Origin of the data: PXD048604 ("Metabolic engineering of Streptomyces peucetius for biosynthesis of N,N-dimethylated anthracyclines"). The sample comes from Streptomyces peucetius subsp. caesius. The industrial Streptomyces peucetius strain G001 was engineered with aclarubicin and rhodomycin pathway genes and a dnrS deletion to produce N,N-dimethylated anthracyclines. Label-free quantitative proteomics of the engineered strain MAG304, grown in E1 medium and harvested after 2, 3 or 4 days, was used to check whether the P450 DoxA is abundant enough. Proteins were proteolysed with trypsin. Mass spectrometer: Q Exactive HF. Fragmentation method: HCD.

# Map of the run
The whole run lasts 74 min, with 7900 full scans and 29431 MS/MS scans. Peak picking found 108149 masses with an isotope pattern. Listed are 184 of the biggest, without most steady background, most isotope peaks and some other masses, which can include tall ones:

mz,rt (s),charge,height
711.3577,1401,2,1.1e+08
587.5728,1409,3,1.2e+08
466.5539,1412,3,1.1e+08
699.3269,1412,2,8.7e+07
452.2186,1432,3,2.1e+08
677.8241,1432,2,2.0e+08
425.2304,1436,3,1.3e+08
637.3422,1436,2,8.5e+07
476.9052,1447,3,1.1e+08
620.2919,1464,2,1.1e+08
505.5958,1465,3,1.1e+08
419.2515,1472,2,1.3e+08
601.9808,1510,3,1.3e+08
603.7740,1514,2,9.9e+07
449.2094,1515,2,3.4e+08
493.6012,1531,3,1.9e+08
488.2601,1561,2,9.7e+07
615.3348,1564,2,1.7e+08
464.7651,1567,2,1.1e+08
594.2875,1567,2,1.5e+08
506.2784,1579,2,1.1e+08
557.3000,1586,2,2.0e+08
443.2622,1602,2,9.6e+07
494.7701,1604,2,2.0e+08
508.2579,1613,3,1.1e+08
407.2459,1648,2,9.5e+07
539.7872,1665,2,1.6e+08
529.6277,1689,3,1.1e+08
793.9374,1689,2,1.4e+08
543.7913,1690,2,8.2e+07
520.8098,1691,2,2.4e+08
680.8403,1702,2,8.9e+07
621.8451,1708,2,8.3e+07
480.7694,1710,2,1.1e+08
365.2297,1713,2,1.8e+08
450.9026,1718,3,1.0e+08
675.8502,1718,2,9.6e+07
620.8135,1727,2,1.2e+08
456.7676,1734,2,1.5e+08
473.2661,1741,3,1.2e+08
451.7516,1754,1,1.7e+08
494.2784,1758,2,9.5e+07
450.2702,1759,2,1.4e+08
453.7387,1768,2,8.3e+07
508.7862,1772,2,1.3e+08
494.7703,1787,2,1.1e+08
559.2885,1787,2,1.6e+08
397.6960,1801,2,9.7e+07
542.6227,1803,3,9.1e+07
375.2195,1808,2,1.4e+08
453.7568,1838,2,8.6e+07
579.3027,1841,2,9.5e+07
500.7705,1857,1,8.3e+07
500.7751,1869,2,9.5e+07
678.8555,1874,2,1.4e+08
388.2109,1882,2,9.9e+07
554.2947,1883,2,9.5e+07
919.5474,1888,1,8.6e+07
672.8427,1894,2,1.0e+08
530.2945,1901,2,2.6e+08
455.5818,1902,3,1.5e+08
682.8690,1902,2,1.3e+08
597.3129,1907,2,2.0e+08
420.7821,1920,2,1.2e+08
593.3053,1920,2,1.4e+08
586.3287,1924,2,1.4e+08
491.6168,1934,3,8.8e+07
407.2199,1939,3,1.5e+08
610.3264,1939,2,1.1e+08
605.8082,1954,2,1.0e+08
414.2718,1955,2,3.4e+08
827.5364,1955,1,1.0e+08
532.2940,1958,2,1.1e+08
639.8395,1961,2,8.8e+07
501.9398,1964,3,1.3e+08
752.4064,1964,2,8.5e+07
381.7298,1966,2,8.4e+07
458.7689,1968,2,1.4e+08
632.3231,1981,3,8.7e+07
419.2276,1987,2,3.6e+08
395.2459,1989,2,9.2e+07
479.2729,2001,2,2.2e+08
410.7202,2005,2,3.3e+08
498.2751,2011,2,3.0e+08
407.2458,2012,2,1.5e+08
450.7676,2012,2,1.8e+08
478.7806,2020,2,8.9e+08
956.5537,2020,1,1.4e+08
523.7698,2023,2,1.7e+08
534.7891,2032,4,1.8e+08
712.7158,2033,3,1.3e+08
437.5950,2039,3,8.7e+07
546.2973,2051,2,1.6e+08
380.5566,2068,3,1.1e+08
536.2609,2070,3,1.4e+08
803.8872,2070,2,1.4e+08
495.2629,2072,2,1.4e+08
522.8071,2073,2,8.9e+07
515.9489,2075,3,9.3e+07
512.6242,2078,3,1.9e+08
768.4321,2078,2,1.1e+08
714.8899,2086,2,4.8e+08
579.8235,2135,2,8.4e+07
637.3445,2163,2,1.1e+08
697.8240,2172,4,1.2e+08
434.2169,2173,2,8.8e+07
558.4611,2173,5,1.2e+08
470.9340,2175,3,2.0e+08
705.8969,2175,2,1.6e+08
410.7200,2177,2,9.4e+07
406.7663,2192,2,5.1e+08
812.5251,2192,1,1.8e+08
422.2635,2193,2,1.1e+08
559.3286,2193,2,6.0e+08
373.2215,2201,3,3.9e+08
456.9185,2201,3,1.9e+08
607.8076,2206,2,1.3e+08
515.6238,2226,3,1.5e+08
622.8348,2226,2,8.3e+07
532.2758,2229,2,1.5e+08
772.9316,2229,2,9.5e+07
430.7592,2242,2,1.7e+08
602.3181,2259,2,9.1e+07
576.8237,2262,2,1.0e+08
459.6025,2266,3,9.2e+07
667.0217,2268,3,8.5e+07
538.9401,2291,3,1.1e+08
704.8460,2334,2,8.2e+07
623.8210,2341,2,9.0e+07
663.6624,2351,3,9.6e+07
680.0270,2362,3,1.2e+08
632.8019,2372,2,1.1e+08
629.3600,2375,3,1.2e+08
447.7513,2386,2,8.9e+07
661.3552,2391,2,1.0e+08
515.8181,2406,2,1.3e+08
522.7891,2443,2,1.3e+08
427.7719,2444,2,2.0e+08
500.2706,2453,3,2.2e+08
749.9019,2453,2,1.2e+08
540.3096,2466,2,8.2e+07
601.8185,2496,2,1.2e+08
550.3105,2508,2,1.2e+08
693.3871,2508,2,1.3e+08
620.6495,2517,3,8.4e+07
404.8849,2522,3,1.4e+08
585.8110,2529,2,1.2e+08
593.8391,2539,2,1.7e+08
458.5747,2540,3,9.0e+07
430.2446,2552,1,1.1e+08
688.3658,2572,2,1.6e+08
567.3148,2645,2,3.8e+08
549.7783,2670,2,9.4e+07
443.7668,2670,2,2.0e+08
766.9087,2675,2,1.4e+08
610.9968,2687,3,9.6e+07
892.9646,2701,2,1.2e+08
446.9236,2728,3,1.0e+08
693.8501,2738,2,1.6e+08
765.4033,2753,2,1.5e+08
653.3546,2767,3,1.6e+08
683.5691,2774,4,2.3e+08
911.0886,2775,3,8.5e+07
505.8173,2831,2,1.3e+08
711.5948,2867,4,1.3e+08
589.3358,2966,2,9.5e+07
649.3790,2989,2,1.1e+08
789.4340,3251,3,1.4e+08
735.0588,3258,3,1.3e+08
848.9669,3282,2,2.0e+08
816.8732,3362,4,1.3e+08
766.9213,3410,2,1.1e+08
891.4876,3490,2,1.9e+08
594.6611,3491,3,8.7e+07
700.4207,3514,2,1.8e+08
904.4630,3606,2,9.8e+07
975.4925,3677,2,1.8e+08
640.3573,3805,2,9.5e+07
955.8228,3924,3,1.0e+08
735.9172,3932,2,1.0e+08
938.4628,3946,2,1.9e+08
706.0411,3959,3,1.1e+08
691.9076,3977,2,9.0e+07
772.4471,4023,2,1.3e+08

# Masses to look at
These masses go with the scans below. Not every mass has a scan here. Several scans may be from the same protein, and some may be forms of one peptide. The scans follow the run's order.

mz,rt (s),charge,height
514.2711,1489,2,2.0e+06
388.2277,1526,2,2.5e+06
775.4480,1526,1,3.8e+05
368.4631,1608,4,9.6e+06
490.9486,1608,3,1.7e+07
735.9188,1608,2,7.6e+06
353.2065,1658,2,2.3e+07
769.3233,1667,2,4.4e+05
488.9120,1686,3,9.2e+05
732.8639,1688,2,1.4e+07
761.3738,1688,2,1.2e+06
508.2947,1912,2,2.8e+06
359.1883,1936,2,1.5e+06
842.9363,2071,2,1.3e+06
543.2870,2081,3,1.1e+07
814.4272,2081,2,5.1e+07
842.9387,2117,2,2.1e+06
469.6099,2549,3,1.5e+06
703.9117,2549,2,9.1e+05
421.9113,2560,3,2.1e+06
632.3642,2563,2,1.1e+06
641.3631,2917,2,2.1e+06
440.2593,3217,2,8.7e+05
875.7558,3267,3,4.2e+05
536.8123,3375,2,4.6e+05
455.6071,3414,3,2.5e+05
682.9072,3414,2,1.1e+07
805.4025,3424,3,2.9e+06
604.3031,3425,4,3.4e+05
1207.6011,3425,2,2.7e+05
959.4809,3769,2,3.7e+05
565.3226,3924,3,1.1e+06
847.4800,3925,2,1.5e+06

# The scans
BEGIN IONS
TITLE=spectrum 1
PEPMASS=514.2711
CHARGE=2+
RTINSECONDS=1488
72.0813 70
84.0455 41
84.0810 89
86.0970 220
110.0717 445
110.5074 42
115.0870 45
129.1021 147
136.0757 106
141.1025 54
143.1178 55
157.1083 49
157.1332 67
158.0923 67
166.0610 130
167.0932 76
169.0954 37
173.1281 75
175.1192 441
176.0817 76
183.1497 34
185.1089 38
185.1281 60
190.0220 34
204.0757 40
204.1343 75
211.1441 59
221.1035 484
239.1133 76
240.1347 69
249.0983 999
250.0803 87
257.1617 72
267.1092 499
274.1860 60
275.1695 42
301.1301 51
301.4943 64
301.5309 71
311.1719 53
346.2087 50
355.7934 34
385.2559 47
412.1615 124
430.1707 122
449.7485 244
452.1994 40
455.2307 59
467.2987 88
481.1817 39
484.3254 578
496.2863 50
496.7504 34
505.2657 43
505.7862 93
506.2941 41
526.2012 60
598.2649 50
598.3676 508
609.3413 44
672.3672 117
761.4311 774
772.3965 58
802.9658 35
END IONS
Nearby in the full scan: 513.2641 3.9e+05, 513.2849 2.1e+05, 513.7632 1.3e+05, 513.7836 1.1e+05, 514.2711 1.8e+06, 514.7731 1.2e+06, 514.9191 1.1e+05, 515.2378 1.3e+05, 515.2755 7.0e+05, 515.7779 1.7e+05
Peaks accounted for: 175.1192 (y1), 274.1860 (y2), 484.3254 (y4), 598.3676 (y5), 761.4311 (y6), 449.7485 (y7^2), 267.1092 (b2), 430.1707 (b3), 157.1083 (y1-18), 158.0923 (y1-17), 257.1617 (y2-17), 467.2987 (y4-17), 249.0983 (b2-18), 412.1615 (b3-18), 526.2012 (b4-18), 239.1133 (a2), 505.2657 (p-18^2), 183.1497 (PI-28 internal), 211.1441 (PI internal), 301.1301 (HY internal), 72.0813 (imm(V)), 84.0455 (imm(E-18)), 86.0970 (imm(L/I)), 110.0717 (imm(H)), 136.0757 (imm(Y))
Shortlist:
1. EHYNPIVR (confident, 99%)
Source protein: Enoyl-CoA hydratase-related protein (OGH68_24020, A0ABY6IB46)

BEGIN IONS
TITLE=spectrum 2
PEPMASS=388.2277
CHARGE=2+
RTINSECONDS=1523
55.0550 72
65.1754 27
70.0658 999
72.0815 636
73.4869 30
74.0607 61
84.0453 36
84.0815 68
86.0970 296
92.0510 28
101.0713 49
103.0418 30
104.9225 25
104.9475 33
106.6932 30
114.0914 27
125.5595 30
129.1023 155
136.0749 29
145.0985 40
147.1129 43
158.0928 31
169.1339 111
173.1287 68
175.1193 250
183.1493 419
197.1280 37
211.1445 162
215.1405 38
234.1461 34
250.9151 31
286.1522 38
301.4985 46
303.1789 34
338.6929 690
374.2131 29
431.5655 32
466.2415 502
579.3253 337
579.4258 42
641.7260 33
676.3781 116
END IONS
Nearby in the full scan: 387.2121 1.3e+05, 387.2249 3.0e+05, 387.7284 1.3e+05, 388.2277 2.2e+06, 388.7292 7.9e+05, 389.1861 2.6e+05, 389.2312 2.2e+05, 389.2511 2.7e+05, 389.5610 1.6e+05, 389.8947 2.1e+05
Peaks accounted for: 175.1193 (y1), 303.1789 (y3), 466.2415 (y4), 211.1445 (b2), 158.0928 (y1-17), 286.1522 (y3-17), 183.1493 (a2), 169.1339 (PV-28 internal), 197.1280 (PV internal), 70.0658 (imm(P)), 72.0815 (imm(V)), 86.0970 (imm(L/I)), 136.0749 (imm(Y))
Shortlist:
1. LPVYAGR (probable, 90%)

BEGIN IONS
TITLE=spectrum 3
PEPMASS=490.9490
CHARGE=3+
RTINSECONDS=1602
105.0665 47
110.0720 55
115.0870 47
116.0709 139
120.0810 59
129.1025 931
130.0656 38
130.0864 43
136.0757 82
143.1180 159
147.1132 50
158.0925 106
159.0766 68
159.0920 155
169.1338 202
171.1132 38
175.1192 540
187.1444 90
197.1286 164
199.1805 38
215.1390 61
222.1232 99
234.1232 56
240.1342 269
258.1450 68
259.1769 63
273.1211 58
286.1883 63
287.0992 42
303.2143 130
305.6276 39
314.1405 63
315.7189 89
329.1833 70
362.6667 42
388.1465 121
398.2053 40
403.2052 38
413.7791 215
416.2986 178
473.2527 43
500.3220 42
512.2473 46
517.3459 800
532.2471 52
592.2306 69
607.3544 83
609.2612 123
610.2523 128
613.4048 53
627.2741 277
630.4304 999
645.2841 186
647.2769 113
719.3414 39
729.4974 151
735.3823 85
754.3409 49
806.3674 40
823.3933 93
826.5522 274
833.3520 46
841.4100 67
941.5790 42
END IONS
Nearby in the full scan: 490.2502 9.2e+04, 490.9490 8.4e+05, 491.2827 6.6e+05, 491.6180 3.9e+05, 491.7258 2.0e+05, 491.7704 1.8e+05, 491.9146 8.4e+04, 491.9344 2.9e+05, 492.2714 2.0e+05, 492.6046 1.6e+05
Peaks accounted for: 175.1192 (y1), 303.2143 (y2), 416.2986 (y3), 517.3459 (y4), 259.1769 (y4^2), 630.4304 (y5), 315.7189 (y5^2), 729.4974 (y6), 826.5522 (y7), 413.7791 (y7^2), 941.5790 (y8), 607.3544 (y11^2), 258.1450 (b2), 645.2841 (b6), 841.4100 (b8), 158.0925 (y1-17), 286.1883 (y2-17), 500.3220 (y4-17), 613.4048 (y5-17), 240.1342 (b2-18), 398.2053 (b4-18), 512.2473 (b5-18), 627.2741 (b6-18), 314.1405 (b6-18^2), 362.6667 (b7-18^2), 823.3933 (b8-18), 159.0766 (TG internal), 169.1338 (PV-28 internal), 187.1444 (IT-28 internal), 197.1286 (PV internal), 215.1390 (IT internal), 273.1211 (TGN internal), 287.0992 (GND internal), 388.1465 (TGND internal)
Shortlist:
1. EKTGNDPVITLKR (confident, 99%)

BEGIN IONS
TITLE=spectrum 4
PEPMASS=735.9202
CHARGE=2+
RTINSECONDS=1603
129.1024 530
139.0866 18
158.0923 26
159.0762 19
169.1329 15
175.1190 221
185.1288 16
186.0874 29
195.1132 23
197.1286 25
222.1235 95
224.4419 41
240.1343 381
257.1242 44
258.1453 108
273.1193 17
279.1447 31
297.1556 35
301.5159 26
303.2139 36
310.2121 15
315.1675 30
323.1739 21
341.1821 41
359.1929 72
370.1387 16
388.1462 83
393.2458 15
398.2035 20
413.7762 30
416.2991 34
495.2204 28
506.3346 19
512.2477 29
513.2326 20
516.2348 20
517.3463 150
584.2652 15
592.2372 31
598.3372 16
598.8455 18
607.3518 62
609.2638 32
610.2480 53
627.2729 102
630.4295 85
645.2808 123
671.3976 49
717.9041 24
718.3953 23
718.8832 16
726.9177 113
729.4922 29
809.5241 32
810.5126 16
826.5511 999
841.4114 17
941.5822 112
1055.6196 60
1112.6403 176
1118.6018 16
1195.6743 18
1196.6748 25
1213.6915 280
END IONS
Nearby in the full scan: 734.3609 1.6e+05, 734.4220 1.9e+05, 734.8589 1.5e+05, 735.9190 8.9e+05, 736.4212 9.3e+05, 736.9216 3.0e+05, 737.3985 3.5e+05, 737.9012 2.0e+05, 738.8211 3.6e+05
The same neutral mass as scan 3, in a different charge state and at about the same time. The peaks in common include scan 3's y3, y4, y5, y6, y7, y7^2, y8 and y11^2.
Peaks accounted for: 175.1190 (y1), 303.2139 (y2), 416.2991 (y3), 517.3463 (y4), 630.4295 (y5), 729.4922 (y6), 826.5511 (y7), 413.7762 (y7^2), 941.5822 (y8), 1055.6196 (y9), 1112.6403 (y10), 1213.6915 (y11), 607.3518 (y11^2), 671.3976 (y12^2), 258.1453 (b2), 359.1929 (b3), 645.2808 (b6), 841.4114 (b8), 158.0923 (y1-17), 809.5241 (y7-17), 1195.6743 (y11-18), 1196.6748 (y11-17), 598.3372 (y11-18^2), 240.1343 (b2-18), 341.1821 (b3-18), 398.2035 (b4-18), 512.2477 (b5-18), 513.2326 (b5-17), 627.2729 (b6-18), 726.9177 (p-18^2), 159.0762 (TG internal), 169.1329 (PV-28 internal), 197.1286 (PV internal), 273.1193 (TGN internal), 310.2121 (PVI internal), 388.1462 (TGND internal)
Shortlist:
1. EKTGNDPVITLKR (confident, 99%)

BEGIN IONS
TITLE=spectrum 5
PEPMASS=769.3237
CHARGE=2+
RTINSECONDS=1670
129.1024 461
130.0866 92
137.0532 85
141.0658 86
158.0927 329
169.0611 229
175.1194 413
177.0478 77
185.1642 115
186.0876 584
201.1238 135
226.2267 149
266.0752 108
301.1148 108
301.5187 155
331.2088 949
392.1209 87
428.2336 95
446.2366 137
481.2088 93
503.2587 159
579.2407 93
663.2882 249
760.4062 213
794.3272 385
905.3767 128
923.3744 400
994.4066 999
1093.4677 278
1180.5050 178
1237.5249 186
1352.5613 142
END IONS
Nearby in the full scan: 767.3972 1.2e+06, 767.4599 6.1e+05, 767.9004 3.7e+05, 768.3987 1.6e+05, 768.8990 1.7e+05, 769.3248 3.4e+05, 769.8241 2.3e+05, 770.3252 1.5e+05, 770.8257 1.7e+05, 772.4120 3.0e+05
Peaks accounted for: 175.1194 (y1), 331.2088 (y3), 446.2366 (y4), 503.2587 (y5), 663.2882 (y6), 794.3272 (y7), 923.3744 (y8), 994.4066 (y9), 1093.4677 (y10), 1180.5050 (y11), 1237.5249 (y12), 1352.5613 (y13), 186.0876 (b2), 301.1148 (b3), 169.0611 (b2-17), 158.0927 (a2)
Shortlist:
1. NADGSVAEMC(cam)GN(deam)GVR (confident, 99%)
Source protein: Diaminopimelate epimerase (dapF, A0ABY6IFA7)

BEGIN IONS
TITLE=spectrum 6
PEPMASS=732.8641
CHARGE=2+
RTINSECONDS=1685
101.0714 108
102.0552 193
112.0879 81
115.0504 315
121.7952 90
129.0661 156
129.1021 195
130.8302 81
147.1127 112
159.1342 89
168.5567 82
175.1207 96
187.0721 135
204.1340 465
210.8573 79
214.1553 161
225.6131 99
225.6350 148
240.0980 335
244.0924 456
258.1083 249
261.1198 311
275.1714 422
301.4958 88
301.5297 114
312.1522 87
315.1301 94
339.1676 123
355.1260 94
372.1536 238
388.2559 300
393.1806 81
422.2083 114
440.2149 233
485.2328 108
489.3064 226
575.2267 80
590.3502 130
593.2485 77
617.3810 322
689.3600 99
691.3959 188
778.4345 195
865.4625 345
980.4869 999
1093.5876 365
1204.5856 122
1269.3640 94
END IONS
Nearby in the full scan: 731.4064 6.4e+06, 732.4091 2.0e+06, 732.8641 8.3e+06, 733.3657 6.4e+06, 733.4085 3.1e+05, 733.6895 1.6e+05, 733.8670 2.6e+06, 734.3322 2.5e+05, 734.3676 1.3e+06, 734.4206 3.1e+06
Peaks accounted for: 147.1127 (y1), 204.1340 (y2), 275.1714 (y3), 388.2559 (y4), 489.3064 (y5), 590.3502 (y6), 691.3959 (y7), 778.4345 (y8), 865.4625 (y9), 980.4869 (y10), 1093.5876 (y11), 115.0504 (b2), 244.0924 (b3), 372.1536 (b4), 485.2328 (b5), 129.1021 (y1-18), 355.1260 (b4-17), 129.0661 (AG internal), 187.0721 (GE internal), 240.0980 (EQ-18 internal), 258.1083 (EQ internal), 315.1301 (GEQ internal), 101.0714 (imm(Q)), 102.0552 (imm(E))
Shortlist:
1. GGEQLDSSTTTLAGK (confident, 99%)

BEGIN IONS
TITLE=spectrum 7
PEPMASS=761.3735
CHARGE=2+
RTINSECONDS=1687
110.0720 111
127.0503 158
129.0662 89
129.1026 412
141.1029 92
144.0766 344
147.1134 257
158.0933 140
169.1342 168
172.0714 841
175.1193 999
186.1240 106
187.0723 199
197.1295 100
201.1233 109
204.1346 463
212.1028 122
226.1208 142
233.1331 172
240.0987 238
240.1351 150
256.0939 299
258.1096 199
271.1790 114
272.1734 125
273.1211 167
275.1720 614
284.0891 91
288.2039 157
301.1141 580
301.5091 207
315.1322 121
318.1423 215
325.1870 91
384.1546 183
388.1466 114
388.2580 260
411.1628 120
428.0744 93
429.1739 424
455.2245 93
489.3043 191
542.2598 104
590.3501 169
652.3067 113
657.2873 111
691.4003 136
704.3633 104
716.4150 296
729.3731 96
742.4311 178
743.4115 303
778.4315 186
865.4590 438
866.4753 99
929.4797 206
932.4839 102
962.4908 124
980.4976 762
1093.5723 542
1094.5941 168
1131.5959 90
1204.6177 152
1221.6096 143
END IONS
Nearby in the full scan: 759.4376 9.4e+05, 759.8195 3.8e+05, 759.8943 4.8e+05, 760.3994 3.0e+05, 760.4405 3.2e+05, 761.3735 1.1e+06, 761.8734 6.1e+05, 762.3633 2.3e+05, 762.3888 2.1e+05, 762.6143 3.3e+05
Against scan 6, this peptide measures about 57.02 Da heavier. Shared peaks include that scan's y4, y5, y6, y7, y8, y9, y10 and y11. Shifted by that mass: that scan's b2 to 172.0714, b3 to 301.1141, b4 to 429.1739, b5 to 542.2598.
Peaks accounted for: 147.1134 (y1), 204.1346 (y2), 275.1720 (y3), 388.2580 (y4), 489.3043 (y5), 590.3501 (y6), 691.4003 (y7), 778.4315 (y8), 865.4590 (y9), 980.4976 (y10), 1093.5723 (y11), 704.3633 (y14^2), 172.0714 (b2), 301.1141 (b3), 429.1739 (b4), 542.2598 (b5), 657.2873 (b6), 129.1026 (y1-18), 186.1240 (y2-18), 962.4908 (y10-18), 1204.6177 (y12-17), 411.1628 (b4-18), 144.0766 (a2), 273.1211 (a3), 129.0662 (AG internal), 187.0723 (GE internal), 240.0987 (EQ-18 internal), 258.1096 (EQ internal), 315.1322 (GEQ internal)
Shortlist:
1. (cam)-GGEQLDSSTTTLAGK (probable, 85%)

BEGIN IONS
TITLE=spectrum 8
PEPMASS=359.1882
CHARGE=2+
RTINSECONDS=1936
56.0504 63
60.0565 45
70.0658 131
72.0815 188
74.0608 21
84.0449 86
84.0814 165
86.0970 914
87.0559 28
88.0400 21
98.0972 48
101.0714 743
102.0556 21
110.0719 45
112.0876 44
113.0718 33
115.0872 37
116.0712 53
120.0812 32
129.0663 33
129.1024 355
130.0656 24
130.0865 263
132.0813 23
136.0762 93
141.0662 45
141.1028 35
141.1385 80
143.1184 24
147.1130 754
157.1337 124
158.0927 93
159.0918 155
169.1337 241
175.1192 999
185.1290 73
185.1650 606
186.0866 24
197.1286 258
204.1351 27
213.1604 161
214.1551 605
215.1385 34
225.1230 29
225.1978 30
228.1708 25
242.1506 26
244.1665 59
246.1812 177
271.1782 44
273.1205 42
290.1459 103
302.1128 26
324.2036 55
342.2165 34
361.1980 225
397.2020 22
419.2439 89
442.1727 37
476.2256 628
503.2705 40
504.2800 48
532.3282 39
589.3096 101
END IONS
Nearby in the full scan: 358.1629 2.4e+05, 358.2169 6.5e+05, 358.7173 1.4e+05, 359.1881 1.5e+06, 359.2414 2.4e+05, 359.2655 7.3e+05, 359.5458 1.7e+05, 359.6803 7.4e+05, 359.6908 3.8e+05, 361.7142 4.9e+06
Peaks accounted for: no ion series assigned
Shortlist: unidentified

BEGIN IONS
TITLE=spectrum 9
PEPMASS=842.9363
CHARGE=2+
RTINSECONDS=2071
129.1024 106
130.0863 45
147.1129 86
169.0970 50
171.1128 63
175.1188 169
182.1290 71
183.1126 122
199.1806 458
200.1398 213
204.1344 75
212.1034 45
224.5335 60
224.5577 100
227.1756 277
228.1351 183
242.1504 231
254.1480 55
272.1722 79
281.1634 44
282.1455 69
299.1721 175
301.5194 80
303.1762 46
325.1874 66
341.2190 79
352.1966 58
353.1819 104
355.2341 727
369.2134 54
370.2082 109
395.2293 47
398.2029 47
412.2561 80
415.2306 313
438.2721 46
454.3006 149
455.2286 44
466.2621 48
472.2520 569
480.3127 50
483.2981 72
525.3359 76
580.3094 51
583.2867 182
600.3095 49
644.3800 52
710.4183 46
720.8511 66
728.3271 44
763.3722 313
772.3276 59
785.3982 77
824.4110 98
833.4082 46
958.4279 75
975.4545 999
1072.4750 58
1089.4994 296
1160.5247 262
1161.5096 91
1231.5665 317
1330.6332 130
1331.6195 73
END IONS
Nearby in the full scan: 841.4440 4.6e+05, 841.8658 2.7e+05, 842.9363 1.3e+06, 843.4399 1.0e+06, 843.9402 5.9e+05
Peaks accounted for: no ion series assigned
Shortlist: none found

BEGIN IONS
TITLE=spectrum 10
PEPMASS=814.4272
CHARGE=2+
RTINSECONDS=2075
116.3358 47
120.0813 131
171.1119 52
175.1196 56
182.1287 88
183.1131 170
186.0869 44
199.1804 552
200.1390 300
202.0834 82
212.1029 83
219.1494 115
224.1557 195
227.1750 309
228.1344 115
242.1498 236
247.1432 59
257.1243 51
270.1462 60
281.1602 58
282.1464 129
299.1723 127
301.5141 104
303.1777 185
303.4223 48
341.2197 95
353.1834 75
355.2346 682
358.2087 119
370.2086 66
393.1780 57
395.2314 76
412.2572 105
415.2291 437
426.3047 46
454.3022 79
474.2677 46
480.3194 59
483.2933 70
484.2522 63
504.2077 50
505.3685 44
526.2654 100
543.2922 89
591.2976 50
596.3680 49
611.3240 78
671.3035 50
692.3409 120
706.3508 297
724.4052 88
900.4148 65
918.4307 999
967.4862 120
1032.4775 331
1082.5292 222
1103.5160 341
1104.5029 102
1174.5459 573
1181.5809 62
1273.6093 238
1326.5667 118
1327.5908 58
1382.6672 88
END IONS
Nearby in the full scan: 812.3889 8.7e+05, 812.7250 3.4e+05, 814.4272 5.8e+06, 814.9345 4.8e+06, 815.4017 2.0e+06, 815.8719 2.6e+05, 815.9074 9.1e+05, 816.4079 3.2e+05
Peaks accounted for: 358.2087 (y3), 415.2291 (y4), 543.2922 (y5), 706.3508 (y6), 918.4307 (y8), 1032.4775 (y9), 1103.5160 (y10), 1174.5459 (y11), 1273.6093 (y12), 227.1750 (b2), 355.2346 (b3), 454.3022 (b4), 526.2654 (y5-17), 900.4148 (y8-18), 692.3409 (y13-18^2), 199.1804 (a2), 426.3047 (a4), 171.1119 (VA internal), 186.0869 (AN internal), 200.1390 (QV-28 internal), 212.1029 (NP internal), 228.1344 (QV internal), 242.1498 (IQ internal), 257.1243 (AAN internal), 299.1723 (QVA internal), 341.2197 (IQV internal), 370.2086 (QVAA internal), 412.2572 (IQVA internal), 504.2077 (PDYQ internal)
Shortlist:
1. LIQVAANPDYQGPNK (confident, 99%)
Probably mixed in: FVSNVDGADLHEAVR [z=2] - 175.1196 (y1), 247.1432 (b2), 474.2677 (y4), 611.3240 (y5), 724.4052 (y6), 1382.6672 (y13)

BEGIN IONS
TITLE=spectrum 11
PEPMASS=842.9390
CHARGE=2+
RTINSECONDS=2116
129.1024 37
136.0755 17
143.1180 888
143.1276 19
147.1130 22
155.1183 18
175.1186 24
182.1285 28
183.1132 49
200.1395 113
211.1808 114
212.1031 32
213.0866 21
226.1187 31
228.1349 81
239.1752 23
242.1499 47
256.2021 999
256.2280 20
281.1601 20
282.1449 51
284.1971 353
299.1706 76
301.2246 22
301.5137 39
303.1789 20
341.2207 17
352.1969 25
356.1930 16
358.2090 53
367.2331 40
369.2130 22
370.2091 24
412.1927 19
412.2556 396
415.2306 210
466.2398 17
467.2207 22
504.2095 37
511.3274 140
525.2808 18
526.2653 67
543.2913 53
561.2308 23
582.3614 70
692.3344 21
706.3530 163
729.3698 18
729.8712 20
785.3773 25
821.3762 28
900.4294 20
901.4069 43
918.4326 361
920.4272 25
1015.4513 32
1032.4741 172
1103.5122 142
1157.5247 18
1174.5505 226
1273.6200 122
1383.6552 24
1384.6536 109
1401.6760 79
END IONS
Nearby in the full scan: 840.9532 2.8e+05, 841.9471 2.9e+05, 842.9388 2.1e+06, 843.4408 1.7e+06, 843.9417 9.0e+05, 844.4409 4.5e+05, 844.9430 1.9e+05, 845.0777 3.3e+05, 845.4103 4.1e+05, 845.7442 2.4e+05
Against scan 10, this peptide measures about 57.02 Da heavier. Recurring here: scan 10's y4, y5, y6, y8, y9, y10, y11 and y12. Shifted by that mass: that scan's b2 to 284.1971, b3 to 412.2556, b4 to 511.3274.
Peaks accounted for: 147.1130 (y1), 358.2090 (y3), 415.2306 (y4), 543.2913 (y5), 706.3530 (y6), 821.3762 (y7), 918.4326 (y8), 1032.4741 (y9), 1103.5122 (y10), 1174.5505 (y11), 1273.6200 (y12), 1401.6760 (y13), 284.1971 (b2), 412.2556 (b3), 511.3274 (b4), 582.3614 (b5), 129.1024 (y1-18), 526.2653 (y5-17), 900.4294 (y8-18), 901.4069 (y8-17), 1015.4513 (y9-17), 1157.5247 (y11-17), 1383.6552 (y13-18), 1384.6536 (y13-17), 692.3344 (y13-18^2), 143.1180 (a1), 256.2021 (a2), 200.1395 (QV-28 internal), 212.1031 (NP internal), 213.0866 (PD internal), 228.1349 (QV internal), 242.1499 (IQ internal), 299.1706 (QVA internal), 341.2207 (IQV internal), 356.1930 (VAAN internal), 370.2091 (QVAA internal), 504.2095 (PDYQ internal), 561.2308 (PDYQG internal), 136.0755 (imm(Y))
Shortlist:
1. (cam)-LIQVAANPDYQGPNK (likely, 70%)

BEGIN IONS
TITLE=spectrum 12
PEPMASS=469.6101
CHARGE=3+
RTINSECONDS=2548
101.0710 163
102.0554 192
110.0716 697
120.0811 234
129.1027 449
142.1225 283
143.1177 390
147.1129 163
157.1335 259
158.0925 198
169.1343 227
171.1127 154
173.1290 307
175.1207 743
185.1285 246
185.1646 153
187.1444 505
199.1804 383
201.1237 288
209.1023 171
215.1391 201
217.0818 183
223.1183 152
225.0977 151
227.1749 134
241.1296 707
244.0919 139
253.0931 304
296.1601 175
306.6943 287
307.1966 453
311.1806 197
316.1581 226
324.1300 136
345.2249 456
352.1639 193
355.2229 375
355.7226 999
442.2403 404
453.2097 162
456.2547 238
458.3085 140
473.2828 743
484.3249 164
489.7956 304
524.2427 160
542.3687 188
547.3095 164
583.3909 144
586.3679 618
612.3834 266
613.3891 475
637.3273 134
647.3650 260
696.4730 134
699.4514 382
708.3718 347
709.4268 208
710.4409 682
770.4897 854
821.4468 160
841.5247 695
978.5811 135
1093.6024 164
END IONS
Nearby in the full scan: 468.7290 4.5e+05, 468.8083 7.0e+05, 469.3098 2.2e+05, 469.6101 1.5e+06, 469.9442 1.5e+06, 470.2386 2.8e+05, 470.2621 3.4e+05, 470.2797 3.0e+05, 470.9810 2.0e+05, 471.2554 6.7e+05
Peaks accounted for: 175.1207 (y1), 345.2249 (y3), 473.2828 (y4), 586.3679 (y5), 699.4514 (y6), 770.4897 (y7), 841.5247 (y8), 978.5811 (y9), 489.7956 (y9^2), 1093.6024 (y10), 547.3095 (y10^2), 647.3650 (y12^2), 215.1391 (b2), 637.3273 (b6), 708.3718 (b7), 821.4468 (b8), 158.0925 (y1-17), 456.2547 (y4-17), 187.1444 (a2), 324.1300 (DHA internal), 352.1639 (VDH internal), 453.2097 (TVDH internal), 101.0710 (imm(Q)), 110.0716 (imm(H))
Shortlist:
1. ITVDHAALIQGLR (confident, 99%)

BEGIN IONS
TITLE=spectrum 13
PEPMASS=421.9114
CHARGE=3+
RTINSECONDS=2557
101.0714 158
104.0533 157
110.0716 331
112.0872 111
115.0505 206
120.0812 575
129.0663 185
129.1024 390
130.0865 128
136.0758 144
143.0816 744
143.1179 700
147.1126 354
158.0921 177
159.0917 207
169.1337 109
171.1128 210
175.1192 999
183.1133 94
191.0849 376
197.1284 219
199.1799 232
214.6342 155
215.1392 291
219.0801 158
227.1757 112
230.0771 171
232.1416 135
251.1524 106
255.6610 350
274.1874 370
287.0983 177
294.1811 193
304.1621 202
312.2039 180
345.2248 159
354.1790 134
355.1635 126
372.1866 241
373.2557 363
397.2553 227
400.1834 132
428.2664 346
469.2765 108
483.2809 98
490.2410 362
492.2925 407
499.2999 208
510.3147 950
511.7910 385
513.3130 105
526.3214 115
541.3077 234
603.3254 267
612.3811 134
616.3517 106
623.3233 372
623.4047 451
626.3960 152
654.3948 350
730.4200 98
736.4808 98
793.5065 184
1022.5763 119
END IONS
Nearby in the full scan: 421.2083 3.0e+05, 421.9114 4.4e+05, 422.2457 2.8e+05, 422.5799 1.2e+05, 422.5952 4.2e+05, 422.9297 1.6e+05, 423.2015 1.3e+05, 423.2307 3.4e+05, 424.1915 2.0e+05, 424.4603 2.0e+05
Peaks accounted for: 175.1192 (y1), 274.1874 (y2), 373.2557 (y3), 510.3147 (y4), 255.6610 (y4^2), 623.4047 (y5), 312.2039 (y5^2), 736.4808 (y6), 793.5065 (y7), 397.2553 (y7^2), 483.2809 (y9^2), 1022.5763 (y10), 511.7910 (y10^2), 129.0663 (b2), 158.0921 (y1-17), 101.0714 (a2), 230.0771 (GGD internal), 287.0983 (GGDG internal), 110.0716 (imm(H)), 112.0872 (imm(R-17))
Shortlist:
1. AGIGGDGLLHVVR (confident, 99%)
Source protein: Diaminopimelate epimerase (dapF, A0ABY6IFA7)

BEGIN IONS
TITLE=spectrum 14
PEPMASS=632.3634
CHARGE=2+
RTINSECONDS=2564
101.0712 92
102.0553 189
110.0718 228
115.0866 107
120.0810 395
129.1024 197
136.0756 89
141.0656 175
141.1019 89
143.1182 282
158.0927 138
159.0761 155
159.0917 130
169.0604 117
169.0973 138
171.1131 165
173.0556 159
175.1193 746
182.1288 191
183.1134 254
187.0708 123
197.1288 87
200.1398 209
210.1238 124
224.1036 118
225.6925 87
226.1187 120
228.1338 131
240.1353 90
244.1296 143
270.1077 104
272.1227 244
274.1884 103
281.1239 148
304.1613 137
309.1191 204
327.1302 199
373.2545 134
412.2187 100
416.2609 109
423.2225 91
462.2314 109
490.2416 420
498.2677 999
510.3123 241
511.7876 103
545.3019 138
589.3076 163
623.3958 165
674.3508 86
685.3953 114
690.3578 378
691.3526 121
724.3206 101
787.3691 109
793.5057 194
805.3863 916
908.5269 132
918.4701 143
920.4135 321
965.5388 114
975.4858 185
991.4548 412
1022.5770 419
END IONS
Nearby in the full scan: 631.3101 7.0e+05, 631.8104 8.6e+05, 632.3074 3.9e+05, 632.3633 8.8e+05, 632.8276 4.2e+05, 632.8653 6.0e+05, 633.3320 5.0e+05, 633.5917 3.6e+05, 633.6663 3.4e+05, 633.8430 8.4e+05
The same neutral mass as scan 13, in a different charge state and at about the same time. The peaks in common include that scan's y1, y2, y3, y4, y5, y7, y10 and y10^2.
Peaks accounted for: 175.1193 (y1), 274.1884 (y2), 373.2545 (y3), 510.3123 (y4), 623.3958 (y5), 793.5057 (y7), 908.5269 (y8), 965.5388 (y9), 1022.5770 (y10), 511.7876 (y10^2), 545.3019 (b12^2), 158.0927 (y1-17), 101.0712 (a2), 228.1338 (GIG internal), 110.0718 (imm(H))
Shortlist:
1. AGIGGDGLLHVVR (confident, 99%)
Source protein: Diaminopimelate epimerase (dapF, A0ABY6IFA7)

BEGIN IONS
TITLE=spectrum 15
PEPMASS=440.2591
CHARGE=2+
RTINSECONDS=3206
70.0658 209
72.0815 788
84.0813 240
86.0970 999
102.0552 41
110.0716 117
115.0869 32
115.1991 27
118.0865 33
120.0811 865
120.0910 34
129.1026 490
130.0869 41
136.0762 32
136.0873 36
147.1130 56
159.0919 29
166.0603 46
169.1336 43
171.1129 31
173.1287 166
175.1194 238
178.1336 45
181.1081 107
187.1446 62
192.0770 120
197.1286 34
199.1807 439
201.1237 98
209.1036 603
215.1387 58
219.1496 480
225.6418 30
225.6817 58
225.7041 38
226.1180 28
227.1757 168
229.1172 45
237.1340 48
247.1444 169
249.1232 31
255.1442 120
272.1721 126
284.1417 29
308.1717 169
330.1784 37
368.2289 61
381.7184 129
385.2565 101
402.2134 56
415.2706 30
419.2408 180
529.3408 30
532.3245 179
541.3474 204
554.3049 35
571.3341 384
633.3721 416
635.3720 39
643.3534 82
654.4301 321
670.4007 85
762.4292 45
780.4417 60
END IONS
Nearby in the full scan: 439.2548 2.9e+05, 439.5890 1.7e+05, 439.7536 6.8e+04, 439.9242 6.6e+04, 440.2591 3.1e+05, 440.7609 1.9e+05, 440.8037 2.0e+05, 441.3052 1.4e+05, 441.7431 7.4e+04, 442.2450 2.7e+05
Peaks accounted for: 175.1194 (y1), 272.1721 (y2), 419.2408 (y3), 532.3245 (y4), 633.3721 (y5), 780.4417 (y6), 247.1444 (b2), 255.1442 (y2-17), 402.2134 (y3-17), 762.4292 (y6-18), 381.7184 (y6-18^2), 330.1784 (b3-18), 219.1496 (a2), 187.1446 (TL-28 internal), 197.1286 (TL-18 internal), 215.1387 (TL internal), 249.1232 (FT internal), 70.0658 (imm(P)), 72.0815 (imm(V)), 86.0970 (imm(L/I)), 120.0811 (imm(F))
Shortlist:
1. VFTLFPR (confident, 99%)
Source protein: ABC transporter ATP-binding protein (OGH68_08655, A0ABY6I3J0)

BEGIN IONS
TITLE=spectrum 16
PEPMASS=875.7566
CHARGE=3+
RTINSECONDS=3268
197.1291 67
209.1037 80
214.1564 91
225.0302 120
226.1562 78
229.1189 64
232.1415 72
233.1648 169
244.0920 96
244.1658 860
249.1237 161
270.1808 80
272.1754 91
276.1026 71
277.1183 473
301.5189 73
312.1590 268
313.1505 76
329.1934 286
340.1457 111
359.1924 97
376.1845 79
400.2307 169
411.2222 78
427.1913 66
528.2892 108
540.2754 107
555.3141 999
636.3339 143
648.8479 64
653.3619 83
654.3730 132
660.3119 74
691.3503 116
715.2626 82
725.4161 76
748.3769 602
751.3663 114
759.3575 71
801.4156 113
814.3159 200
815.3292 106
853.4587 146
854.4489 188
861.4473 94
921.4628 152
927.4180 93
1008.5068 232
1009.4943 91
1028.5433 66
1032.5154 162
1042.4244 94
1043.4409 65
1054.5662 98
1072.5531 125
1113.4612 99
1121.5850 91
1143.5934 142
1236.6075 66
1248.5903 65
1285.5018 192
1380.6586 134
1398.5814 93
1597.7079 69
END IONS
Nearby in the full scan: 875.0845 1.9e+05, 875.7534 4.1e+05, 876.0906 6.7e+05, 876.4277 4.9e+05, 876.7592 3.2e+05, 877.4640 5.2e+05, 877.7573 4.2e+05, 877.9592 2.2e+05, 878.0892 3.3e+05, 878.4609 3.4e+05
Peaks accounted for: 232.1415 (y2), 329.1934 (y3), 400.2307 (y4), 528.2892 (y5), 691.3503 (y6), 748.3769 (y7), 861.4473 (y8), 1032.5154 (y10), 1248.5903 (y12), 1597.7079 (y15), 277.1183 (b2), 376.1845 (b3), 1028.5433 (b9), 249.1237 (a2), 313.1505 (PSQ internal), 427.1913 (PSQN internal), 540.2754 (PSQNL internal), 653.3619 (PSQNLI internal)
Shortlist:
1. FEVPSQNLIYADTDGNIGYQAPGR (confident, 98%)

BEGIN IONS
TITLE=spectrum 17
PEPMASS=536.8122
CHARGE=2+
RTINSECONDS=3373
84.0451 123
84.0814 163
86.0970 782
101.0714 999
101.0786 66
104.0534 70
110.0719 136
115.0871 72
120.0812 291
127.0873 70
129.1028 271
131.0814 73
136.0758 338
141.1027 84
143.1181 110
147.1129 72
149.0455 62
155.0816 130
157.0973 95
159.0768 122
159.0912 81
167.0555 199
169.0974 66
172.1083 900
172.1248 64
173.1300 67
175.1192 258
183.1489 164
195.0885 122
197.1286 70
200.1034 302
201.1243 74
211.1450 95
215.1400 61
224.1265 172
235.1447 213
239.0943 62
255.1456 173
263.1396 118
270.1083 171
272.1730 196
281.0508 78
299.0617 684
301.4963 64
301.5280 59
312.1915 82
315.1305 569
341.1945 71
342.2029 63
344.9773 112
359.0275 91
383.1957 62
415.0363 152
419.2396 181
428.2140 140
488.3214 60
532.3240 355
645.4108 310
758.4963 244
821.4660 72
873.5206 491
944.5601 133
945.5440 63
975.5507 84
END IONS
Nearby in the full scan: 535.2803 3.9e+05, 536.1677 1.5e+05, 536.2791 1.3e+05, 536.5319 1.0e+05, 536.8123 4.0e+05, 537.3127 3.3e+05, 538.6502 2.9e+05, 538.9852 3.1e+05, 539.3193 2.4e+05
Peaks accounted for: 175.1192 (y1), 272.1730 (y2), 419.2396 (y3), 532.3240 (y4), 645.4108 (y5), 758.4963 (y6), 873.5206 (y7), 944.5601 (y8), 200.1034 (b2), 315.1305 (b3), 428.2140 (b4), 255.1456 (y2-17), 101.0714 (a1), 172.1083 (a2), 342.2029 (DLL internal), 86.0970 (imm(L/I)), 120.0812 (imm(F))
Shortlist:
1. (cam)-AADLLLFPR (probable, 85%)
Source protein: Enoyl-CoA hydratase-related protein (OGH68_24020, A0ABY6IB46)

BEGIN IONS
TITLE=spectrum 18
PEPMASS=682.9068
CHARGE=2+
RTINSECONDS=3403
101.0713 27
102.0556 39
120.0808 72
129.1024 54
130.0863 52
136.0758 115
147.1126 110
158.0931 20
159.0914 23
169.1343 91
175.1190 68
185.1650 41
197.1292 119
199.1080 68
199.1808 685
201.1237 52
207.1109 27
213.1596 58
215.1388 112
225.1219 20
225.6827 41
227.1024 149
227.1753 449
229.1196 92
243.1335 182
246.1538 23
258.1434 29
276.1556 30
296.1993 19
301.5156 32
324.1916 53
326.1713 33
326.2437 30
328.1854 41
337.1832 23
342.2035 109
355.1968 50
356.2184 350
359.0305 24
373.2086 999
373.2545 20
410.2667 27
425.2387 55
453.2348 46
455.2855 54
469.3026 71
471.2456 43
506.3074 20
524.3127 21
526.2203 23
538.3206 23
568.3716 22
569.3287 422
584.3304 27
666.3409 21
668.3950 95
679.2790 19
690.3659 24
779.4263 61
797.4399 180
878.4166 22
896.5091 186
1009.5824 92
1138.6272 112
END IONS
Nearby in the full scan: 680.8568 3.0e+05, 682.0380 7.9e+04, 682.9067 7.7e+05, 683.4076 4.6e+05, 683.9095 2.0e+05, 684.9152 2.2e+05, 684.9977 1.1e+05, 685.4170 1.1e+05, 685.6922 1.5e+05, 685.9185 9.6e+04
Peaks accounted for: 147.1126 (y1), 276.1556 (y2), 373.2086 (y3), 569.3287 (y5), 668.3950 (y6), 797.4399 (y7), 896.5091 (y8), 1138.6272 (y10), 227.1753 (b2), 356.2184 (b3), 469.3026 (b4), 568.3716 (b5), 129.1024 (y1-18), 130.0863 (y1-17), 258.1434 (y2-18), 355.1968 (y3-18), 779.4263 (y7-18), 199.1808 (a2), 169.1343 (VP-28 internal), 185.1650 (LV-28 internal), 197.1292 (VP internal), 199.1080 (PE-28 internal), 201.1237 (VE-28 internal), 213.1596 (LV internal), 215.1388 (LE-28 internal), 225.1219 (LE-18 internal), 227.1024 (PE internal), 229.1196 (VE internal), 243.1335 (LE internal), 296.1993 (VPV internal), 324.1916 (ELV-18 internal), 326.1713 (EVP internal), 328.1854 (VEV internal), 342.2035 (ELV internal), 425.2387 (VEVP internal), 455.2855 (LELV internal), 471.2456 (ELVE internal), 102.0556 (imm(E))
Shortlist:
1. LLELVEVPVPEK (confident, 99%)

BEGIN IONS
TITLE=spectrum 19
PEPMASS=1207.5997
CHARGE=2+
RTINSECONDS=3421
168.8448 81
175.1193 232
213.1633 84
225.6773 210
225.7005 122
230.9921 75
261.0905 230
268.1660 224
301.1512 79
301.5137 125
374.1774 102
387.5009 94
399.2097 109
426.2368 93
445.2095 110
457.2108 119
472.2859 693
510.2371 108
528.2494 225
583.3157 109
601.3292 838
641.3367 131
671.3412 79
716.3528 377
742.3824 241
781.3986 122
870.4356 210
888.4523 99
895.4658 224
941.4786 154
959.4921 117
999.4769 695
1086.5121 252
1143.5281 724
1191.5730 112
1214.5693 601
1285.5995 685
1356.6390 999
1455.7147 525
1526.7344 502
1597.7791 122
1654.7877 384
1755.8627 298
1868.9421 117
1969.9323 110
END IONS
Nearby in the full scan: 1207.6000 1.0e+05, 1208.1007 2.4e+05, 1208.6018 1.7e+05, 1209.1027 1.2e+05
Peaks accounted for: 175.1193 (y1), 472.2859 (y4), 601.3292 (y5), 716.3528 (y6), 999.4769 (y9), 1086.5121 (y10), 1143.5281 (y11), 1214.5693 (y12), 1285.5995 (y13), 1356.6390 (y14), 1455.7147 (y15), 1526.7344 (y16), 1597.7791 (y17), 1654.7877 (y18), 1755.8627 (y19), 1868.9421 (y20), 261.0905 (b2), 374.1774 (b3), 445.2095 (b4), 888.4523 (b9), 959.4921 (b10), 583.3157 (y5-18), 528.2494 (b5-18), 641.3367 (b6-18), 742.3824 (b7-18), 870.4356 (b9-18), 941.4786 (b10-18), 301.1512 (TGAA internal)
Shortlist:
1. EMLATLTGAAVAAAGSPADDEPISR (confident, 99%)

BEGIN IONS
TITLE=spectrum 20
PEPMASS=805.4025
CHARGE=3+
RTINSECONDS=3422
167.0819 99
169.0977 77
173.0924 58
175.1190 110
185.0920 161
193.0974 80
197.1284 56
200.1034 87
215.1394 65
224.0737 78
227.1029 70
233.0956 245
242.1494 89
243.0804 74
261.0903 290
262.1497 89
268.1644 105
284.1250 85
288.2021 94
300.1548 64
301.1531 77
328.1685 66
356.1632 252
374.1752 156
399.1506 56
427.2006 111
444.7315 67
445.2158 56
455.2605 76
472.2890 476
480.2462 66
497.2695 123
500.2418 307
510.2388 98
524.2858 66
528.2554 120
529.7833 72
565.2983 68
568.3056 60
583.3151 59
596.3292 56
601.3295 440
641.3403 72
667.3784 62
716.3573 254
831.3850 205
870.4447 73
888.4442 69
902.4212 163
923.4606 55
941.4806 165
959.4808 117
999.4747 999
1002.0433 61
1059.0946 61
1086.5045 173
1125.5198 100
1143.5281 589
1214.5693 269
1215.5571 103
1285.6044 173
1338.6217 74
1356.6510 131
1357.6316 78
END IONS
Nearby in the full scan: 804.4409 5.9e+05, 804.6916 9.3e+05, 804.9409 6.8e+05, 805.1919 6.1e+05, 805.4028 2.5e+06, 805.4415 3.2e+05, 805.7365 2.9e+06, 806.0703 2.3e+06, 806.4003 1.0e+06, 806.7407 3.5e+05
The same neutral mass as scan 19, in a different charge state and at about the same time. Recurring here: that scan's y5, y6, y9, y10, y11, y12, y13 and y14.
Peaks accounted for: 175.1190 (y1), 262.1497 (y2), 472.2890 (y4), 601.3295 (y5), 716.3573 (y6), 831.3850 (y7), 902.4212 (y8), 999.4747 (y9), 500.2418 (y9^2), 1086.5045 (y10), 1143.5281 (y11), 1214.5693 (y12), 1285.6044 (y13), 1356.6510 (y14), 261.0903 (b2), 374.1752 (b3), 445.2158 (b4), 888.4442 (b9), 959.4808 (b10), 455.2605 (y4-17), 583.3151 (y5-18), 1125.5198 (y11-18), 1338.6217 (y14-18), 243.0804 (b2-18), 356.1632 (b3-18), 427.2006 (b4-18), 528.2554 (b5-18), 641.3403 (b6-18), 870.4447 (b9-18), 941.4806 (b10-18), 233.0956 (a2), 167.0819 (SP-18 internal), 169.0977 (PA internal), 173.0924 (AT internal), 185.0920 (SP internal), 197.1284 (TL-18 internal), 200.1034 (GAA internal), 215.1394 (TL internal), 227.1029 (EP internal), 242.1494 (AAV internal), 284.1250 (PAD internal), 301.1531 (TGAA internal), 399.1506 (PADD internal)
Shortlist:
1. EMLATLTGAAVAAAGSPADDEPISR (confident, 99%)

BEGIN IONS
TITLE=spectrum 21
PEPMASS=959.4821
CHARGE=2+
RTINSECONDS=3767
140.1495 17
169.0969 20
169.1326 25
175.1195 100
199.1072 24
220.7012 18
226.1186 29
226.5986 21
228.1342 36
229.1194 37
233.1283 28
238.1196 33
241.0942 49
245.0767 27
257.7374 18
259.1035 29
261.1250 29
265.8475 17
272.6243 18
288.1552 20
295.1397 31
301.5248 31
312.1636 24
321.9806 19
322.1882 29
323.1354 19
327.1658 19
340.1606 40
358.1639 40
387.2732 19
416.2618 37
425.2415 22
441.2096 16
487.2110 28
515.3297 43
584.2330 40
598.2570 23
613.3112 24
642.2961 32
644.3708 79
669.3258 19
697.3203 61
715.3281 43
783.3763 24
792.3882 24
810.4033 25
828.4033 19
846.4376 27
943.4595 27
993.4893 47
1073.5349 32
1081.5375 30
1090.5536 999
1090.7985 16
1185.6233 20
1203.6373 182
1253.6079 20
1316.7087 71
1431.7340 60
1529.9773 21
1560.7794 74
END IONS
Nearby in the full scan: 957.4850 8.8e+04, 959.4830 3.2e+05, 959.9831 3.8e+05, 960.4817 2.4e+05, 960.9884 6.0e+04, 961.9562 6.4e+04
Peaks accounted for: 175.1195 (y1), 387.2732 (y3), 515.3297 (y4), 644.3708 (y5), 846.4376 (y7), 993.4893 (y8), 1090.5536 (y9), 1203.6373 (y10), 1316.7087 (y11), 1431.7340 (y12), 1560.7794 (y13), 259.1035 (b4), 487.2110 (b6), 715.3281 (b8), 828.4033 (b9), 1073.5349 (y9-17), 1185.6233 (y10-18), 241.0942 (b4-18), 340.1606 (b5-18), 584.2330 (b7-18), 697.3203 (b8-18), 810.4033 (b9-18), 229.1194 (VE internal), 245.0767 (ED internal)
Shortlist:
1. GGGSVEDLLPFSDEQLVR (confident, 99%)
Source protein: Exodeoxyribonuclease 7 large subunit (xseA, A0ABY6IIS8)

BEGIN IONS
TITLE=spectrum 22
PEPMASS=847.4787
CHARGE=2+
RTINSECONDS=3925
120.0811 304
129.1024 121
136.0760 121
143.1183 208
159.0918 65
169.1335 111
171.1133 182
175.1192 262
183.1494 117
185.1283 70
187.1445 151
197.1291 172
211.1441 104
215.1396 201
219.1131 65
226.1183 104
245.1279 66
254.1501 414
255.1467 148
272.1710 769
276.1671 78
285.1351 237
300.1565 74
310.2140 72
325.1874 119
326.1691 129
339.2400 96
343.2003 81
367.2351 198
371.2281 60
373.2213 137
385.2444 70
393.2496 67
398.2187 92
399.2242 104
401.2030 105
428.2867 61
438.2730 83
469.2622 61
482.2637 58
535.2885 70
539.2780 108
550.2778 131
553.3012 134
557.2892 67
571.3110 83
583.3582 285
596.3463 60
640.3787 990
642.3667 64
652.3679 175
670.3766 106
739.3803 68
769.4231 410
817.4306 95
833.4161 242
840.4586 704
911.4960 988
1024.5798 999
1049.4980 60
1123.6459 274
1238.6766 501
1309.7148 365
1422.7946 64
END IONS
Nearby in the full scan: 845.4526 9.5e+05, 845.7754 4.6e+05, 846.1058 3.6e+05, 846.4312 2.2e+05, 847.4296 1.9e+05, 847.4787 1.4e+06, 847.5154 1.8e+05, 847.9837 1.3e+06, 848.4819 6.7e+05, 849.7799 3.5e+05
Peaks accounted for: 175.1192 (y1), 272.1710 (y2), 373.2213 (y3), 583.3582 (y5), 640.3787 (y6), 769.4231 (y7), 840.4586 (y8), 911.4960 (y9), 1024.5798 (y10), 1123.6459 (y11), 1238.6766 (y12), 1309.7148 (y13), 171.1133 (b2), 385.2444 (b4), 571.3110 (b6), 670.3766 (b7), 1422.7946 (b15), 255.1467 (y2-17), 254.1501 (b3-18), 367.2351 (b4-18), 438.2730 (b5-18), 553.3012 (b6-18), 652.3679 (b7-18), 143.1183 (a2), 183.1494 (PL-28 internal), 185.1283 (LA internal), 187.1445 (LT-28 internal), 197.1291 (LT-18 internal), 211.1441 (PL internal), 215.1396 (LT internal), 300.1565 (LAD internal), 399.2242 (LADV internal), 401.2030 (TLAD internal)
Shortlist:
1. GLTLADVLAAEGPLTPR (confident, 99%)

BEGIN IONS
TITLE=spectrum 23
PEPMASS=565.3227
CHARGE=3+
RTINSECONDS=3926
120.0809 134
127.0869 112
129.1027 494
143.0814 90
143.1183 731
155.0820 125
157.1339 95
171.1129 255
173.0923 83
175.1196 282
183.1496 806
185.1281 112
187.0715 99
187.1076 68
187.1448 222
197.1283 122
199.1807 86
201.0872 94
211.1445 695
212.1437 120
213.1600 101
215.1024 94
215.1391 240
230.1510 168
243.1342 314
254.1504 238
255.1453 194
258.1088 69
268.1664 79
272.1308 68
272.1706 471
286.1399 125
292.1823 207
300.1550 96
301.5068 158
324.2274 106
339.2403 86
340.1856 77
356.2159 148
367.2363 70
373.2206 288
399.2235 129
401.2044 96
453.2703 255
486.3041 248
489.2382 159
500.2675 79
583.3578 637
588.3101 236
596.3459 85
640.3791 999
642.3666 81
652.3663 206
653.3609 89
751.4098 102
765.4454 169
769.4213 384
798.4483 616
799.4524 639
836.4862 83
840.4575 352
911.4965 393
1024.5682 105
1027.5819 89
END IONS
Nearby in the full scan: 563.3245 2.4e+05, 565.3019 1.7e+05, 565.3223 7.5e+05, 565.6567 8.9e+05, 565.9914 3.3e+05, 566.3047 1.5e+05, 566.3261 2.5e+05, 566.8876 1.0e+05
Same neutral mass as scan 22, in a different charge state and at about the same time. Recurring here: scan 22's y1, y2, y3, y5, y6, y7, y8 and y9.
Peaks accounted for: 175.1196 (y1), 272.1706 (y2), 373.2206 (y3), 486.3041 (y4), 583.3578 (y5), 292.1823 (y5^2), 640.3791 (y6), 769.4213 (y7), 840.4575 (y8), 911.4965 (y9), 171.1129 (b2), 255.1453 (y2-17), 751.4098 (y7-18), 254.1504 (b3-18), 367.2363 (b4-18), 652.3663 (b7-18), 765.4454 (b8-18), 836.4862 (b9-18), 143.1183 (a2), 127.0869 (GP-28 internal), 143.0814 (AA internal), 155.0820 (GP internal), 157.1339 (LA-28 internal), 173.0923 (AE-28 internal), 183.1496 (PL-28 internal), 185.1281 (LA internal), 187.0715 (AD internal), 187.1076 (DV-28 internal), 187.1448 (LT-28 internal), 197.1283 (LT-18 internal), 201.0872 (AE internal), 211.1445 (PL internal), 213.1600 (VL internal), 215.1024 (DV internal), 215.1391 (LT internal), 258.1088 (AEG internal), 268.1664 (GPL internal), 286.1399 (ADV internal), 300.1550 (LAD internal), 399.2235 (LADV internal), 401.2044 (TLAD internal)
Shortlist:
1. GLTLADVLAAEGPLTPR (confident, 99%)

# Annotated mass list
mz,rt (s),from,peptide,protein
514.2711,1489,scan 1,EHYNPIVR,Enoyl-CoA hydratase-related protein (A0ABY6IB46)
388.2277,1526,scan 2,LPVYAGR,-
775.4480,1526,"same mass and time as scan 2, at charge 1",LPVYAGR,-
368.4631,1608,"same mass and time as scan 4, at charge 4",EKTGNDPVITLKR,-
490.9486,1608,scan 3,EKTGNDPVITLKR,-
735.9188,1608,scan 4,EKTGNDPVITLKR,-
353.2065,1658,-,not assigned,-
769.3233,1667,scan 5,NADGSVAEMC(cam)GN(deam)GVR,dapF
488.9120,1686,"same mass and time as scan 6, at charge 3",GGEQLDSSTTTLAGK,-
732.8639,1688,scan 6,GGEQLDSSTTTLAGK,-
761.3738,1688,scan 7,(cam)-GGEQLDSSTTTLAGK,-
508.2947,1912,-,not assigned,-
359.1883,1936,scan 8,not assigned,-
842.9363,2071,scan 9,not assigned,-
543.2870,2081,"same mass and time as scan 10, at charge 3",LIQVAANPDYQGPNK,-
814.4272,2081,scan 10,LIQVAANPDYQGPNK,-
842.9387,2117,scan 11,(cam)-LIQVAANPDYQGPNK (uncertain),-
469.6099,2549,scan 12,ITVDHAALIQGLR,-
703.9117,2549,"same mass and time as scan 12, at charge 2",ITVDHAALIQGLR,-
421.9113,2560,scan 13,AGIGGDGLLHVVR,dapF
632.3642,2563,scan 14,AGIGGDGLLHVVR,dapF
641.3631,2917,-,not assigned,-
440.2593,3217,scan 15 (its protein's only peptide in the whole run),VFTLFPR,ABC transporter ATP-binding protein (A0ABY6I3J0) (rests on one peptide)
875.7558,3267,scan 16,FEVPSQNLIYADTDGNIGYQAPGR,-
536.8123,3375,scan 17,(cam)-AADLLLFPR,Enoyl-CoA hydratase-related protein (A0ABY6IB46)
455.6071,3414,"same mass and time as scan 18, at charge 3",LLELVEVPVPEK,-
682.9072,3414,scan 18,LLELVEVPVPEK,-
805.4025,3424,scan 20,EMLATLTGAAVAAAGSPADDEPISR,-
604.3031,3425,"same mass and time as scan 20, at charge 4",EMLATLTGAAVAAAGSPADDEPISR,-
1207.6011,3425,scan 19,EMLATLTGAAVAAAGSPADDEPISR,-
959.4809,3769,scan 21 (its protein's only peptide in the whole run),GGGSVEDLLPFSDEQLVR,xseA (rests on one peptide)
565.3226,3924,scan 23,GLTLADVLAAEGPLTPR,-
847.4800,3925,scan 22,GLTLADVLAAEGPLTPR,-

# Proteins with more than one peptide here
- Scans 1 and 17: 2 peptides of Enoyl-CoA hydratase-related protein (OGH68_24020, A0ABY6IB46). These scans cover residues 91-98 and 165-173 of its 267 residues.
- Scans 5, 13 and 14: 2 peptides of Diaminopimelate epimerase (dapF, A0ABY6IFA7). These scans cover residues 49-61 and 83-97 of its 304 residues.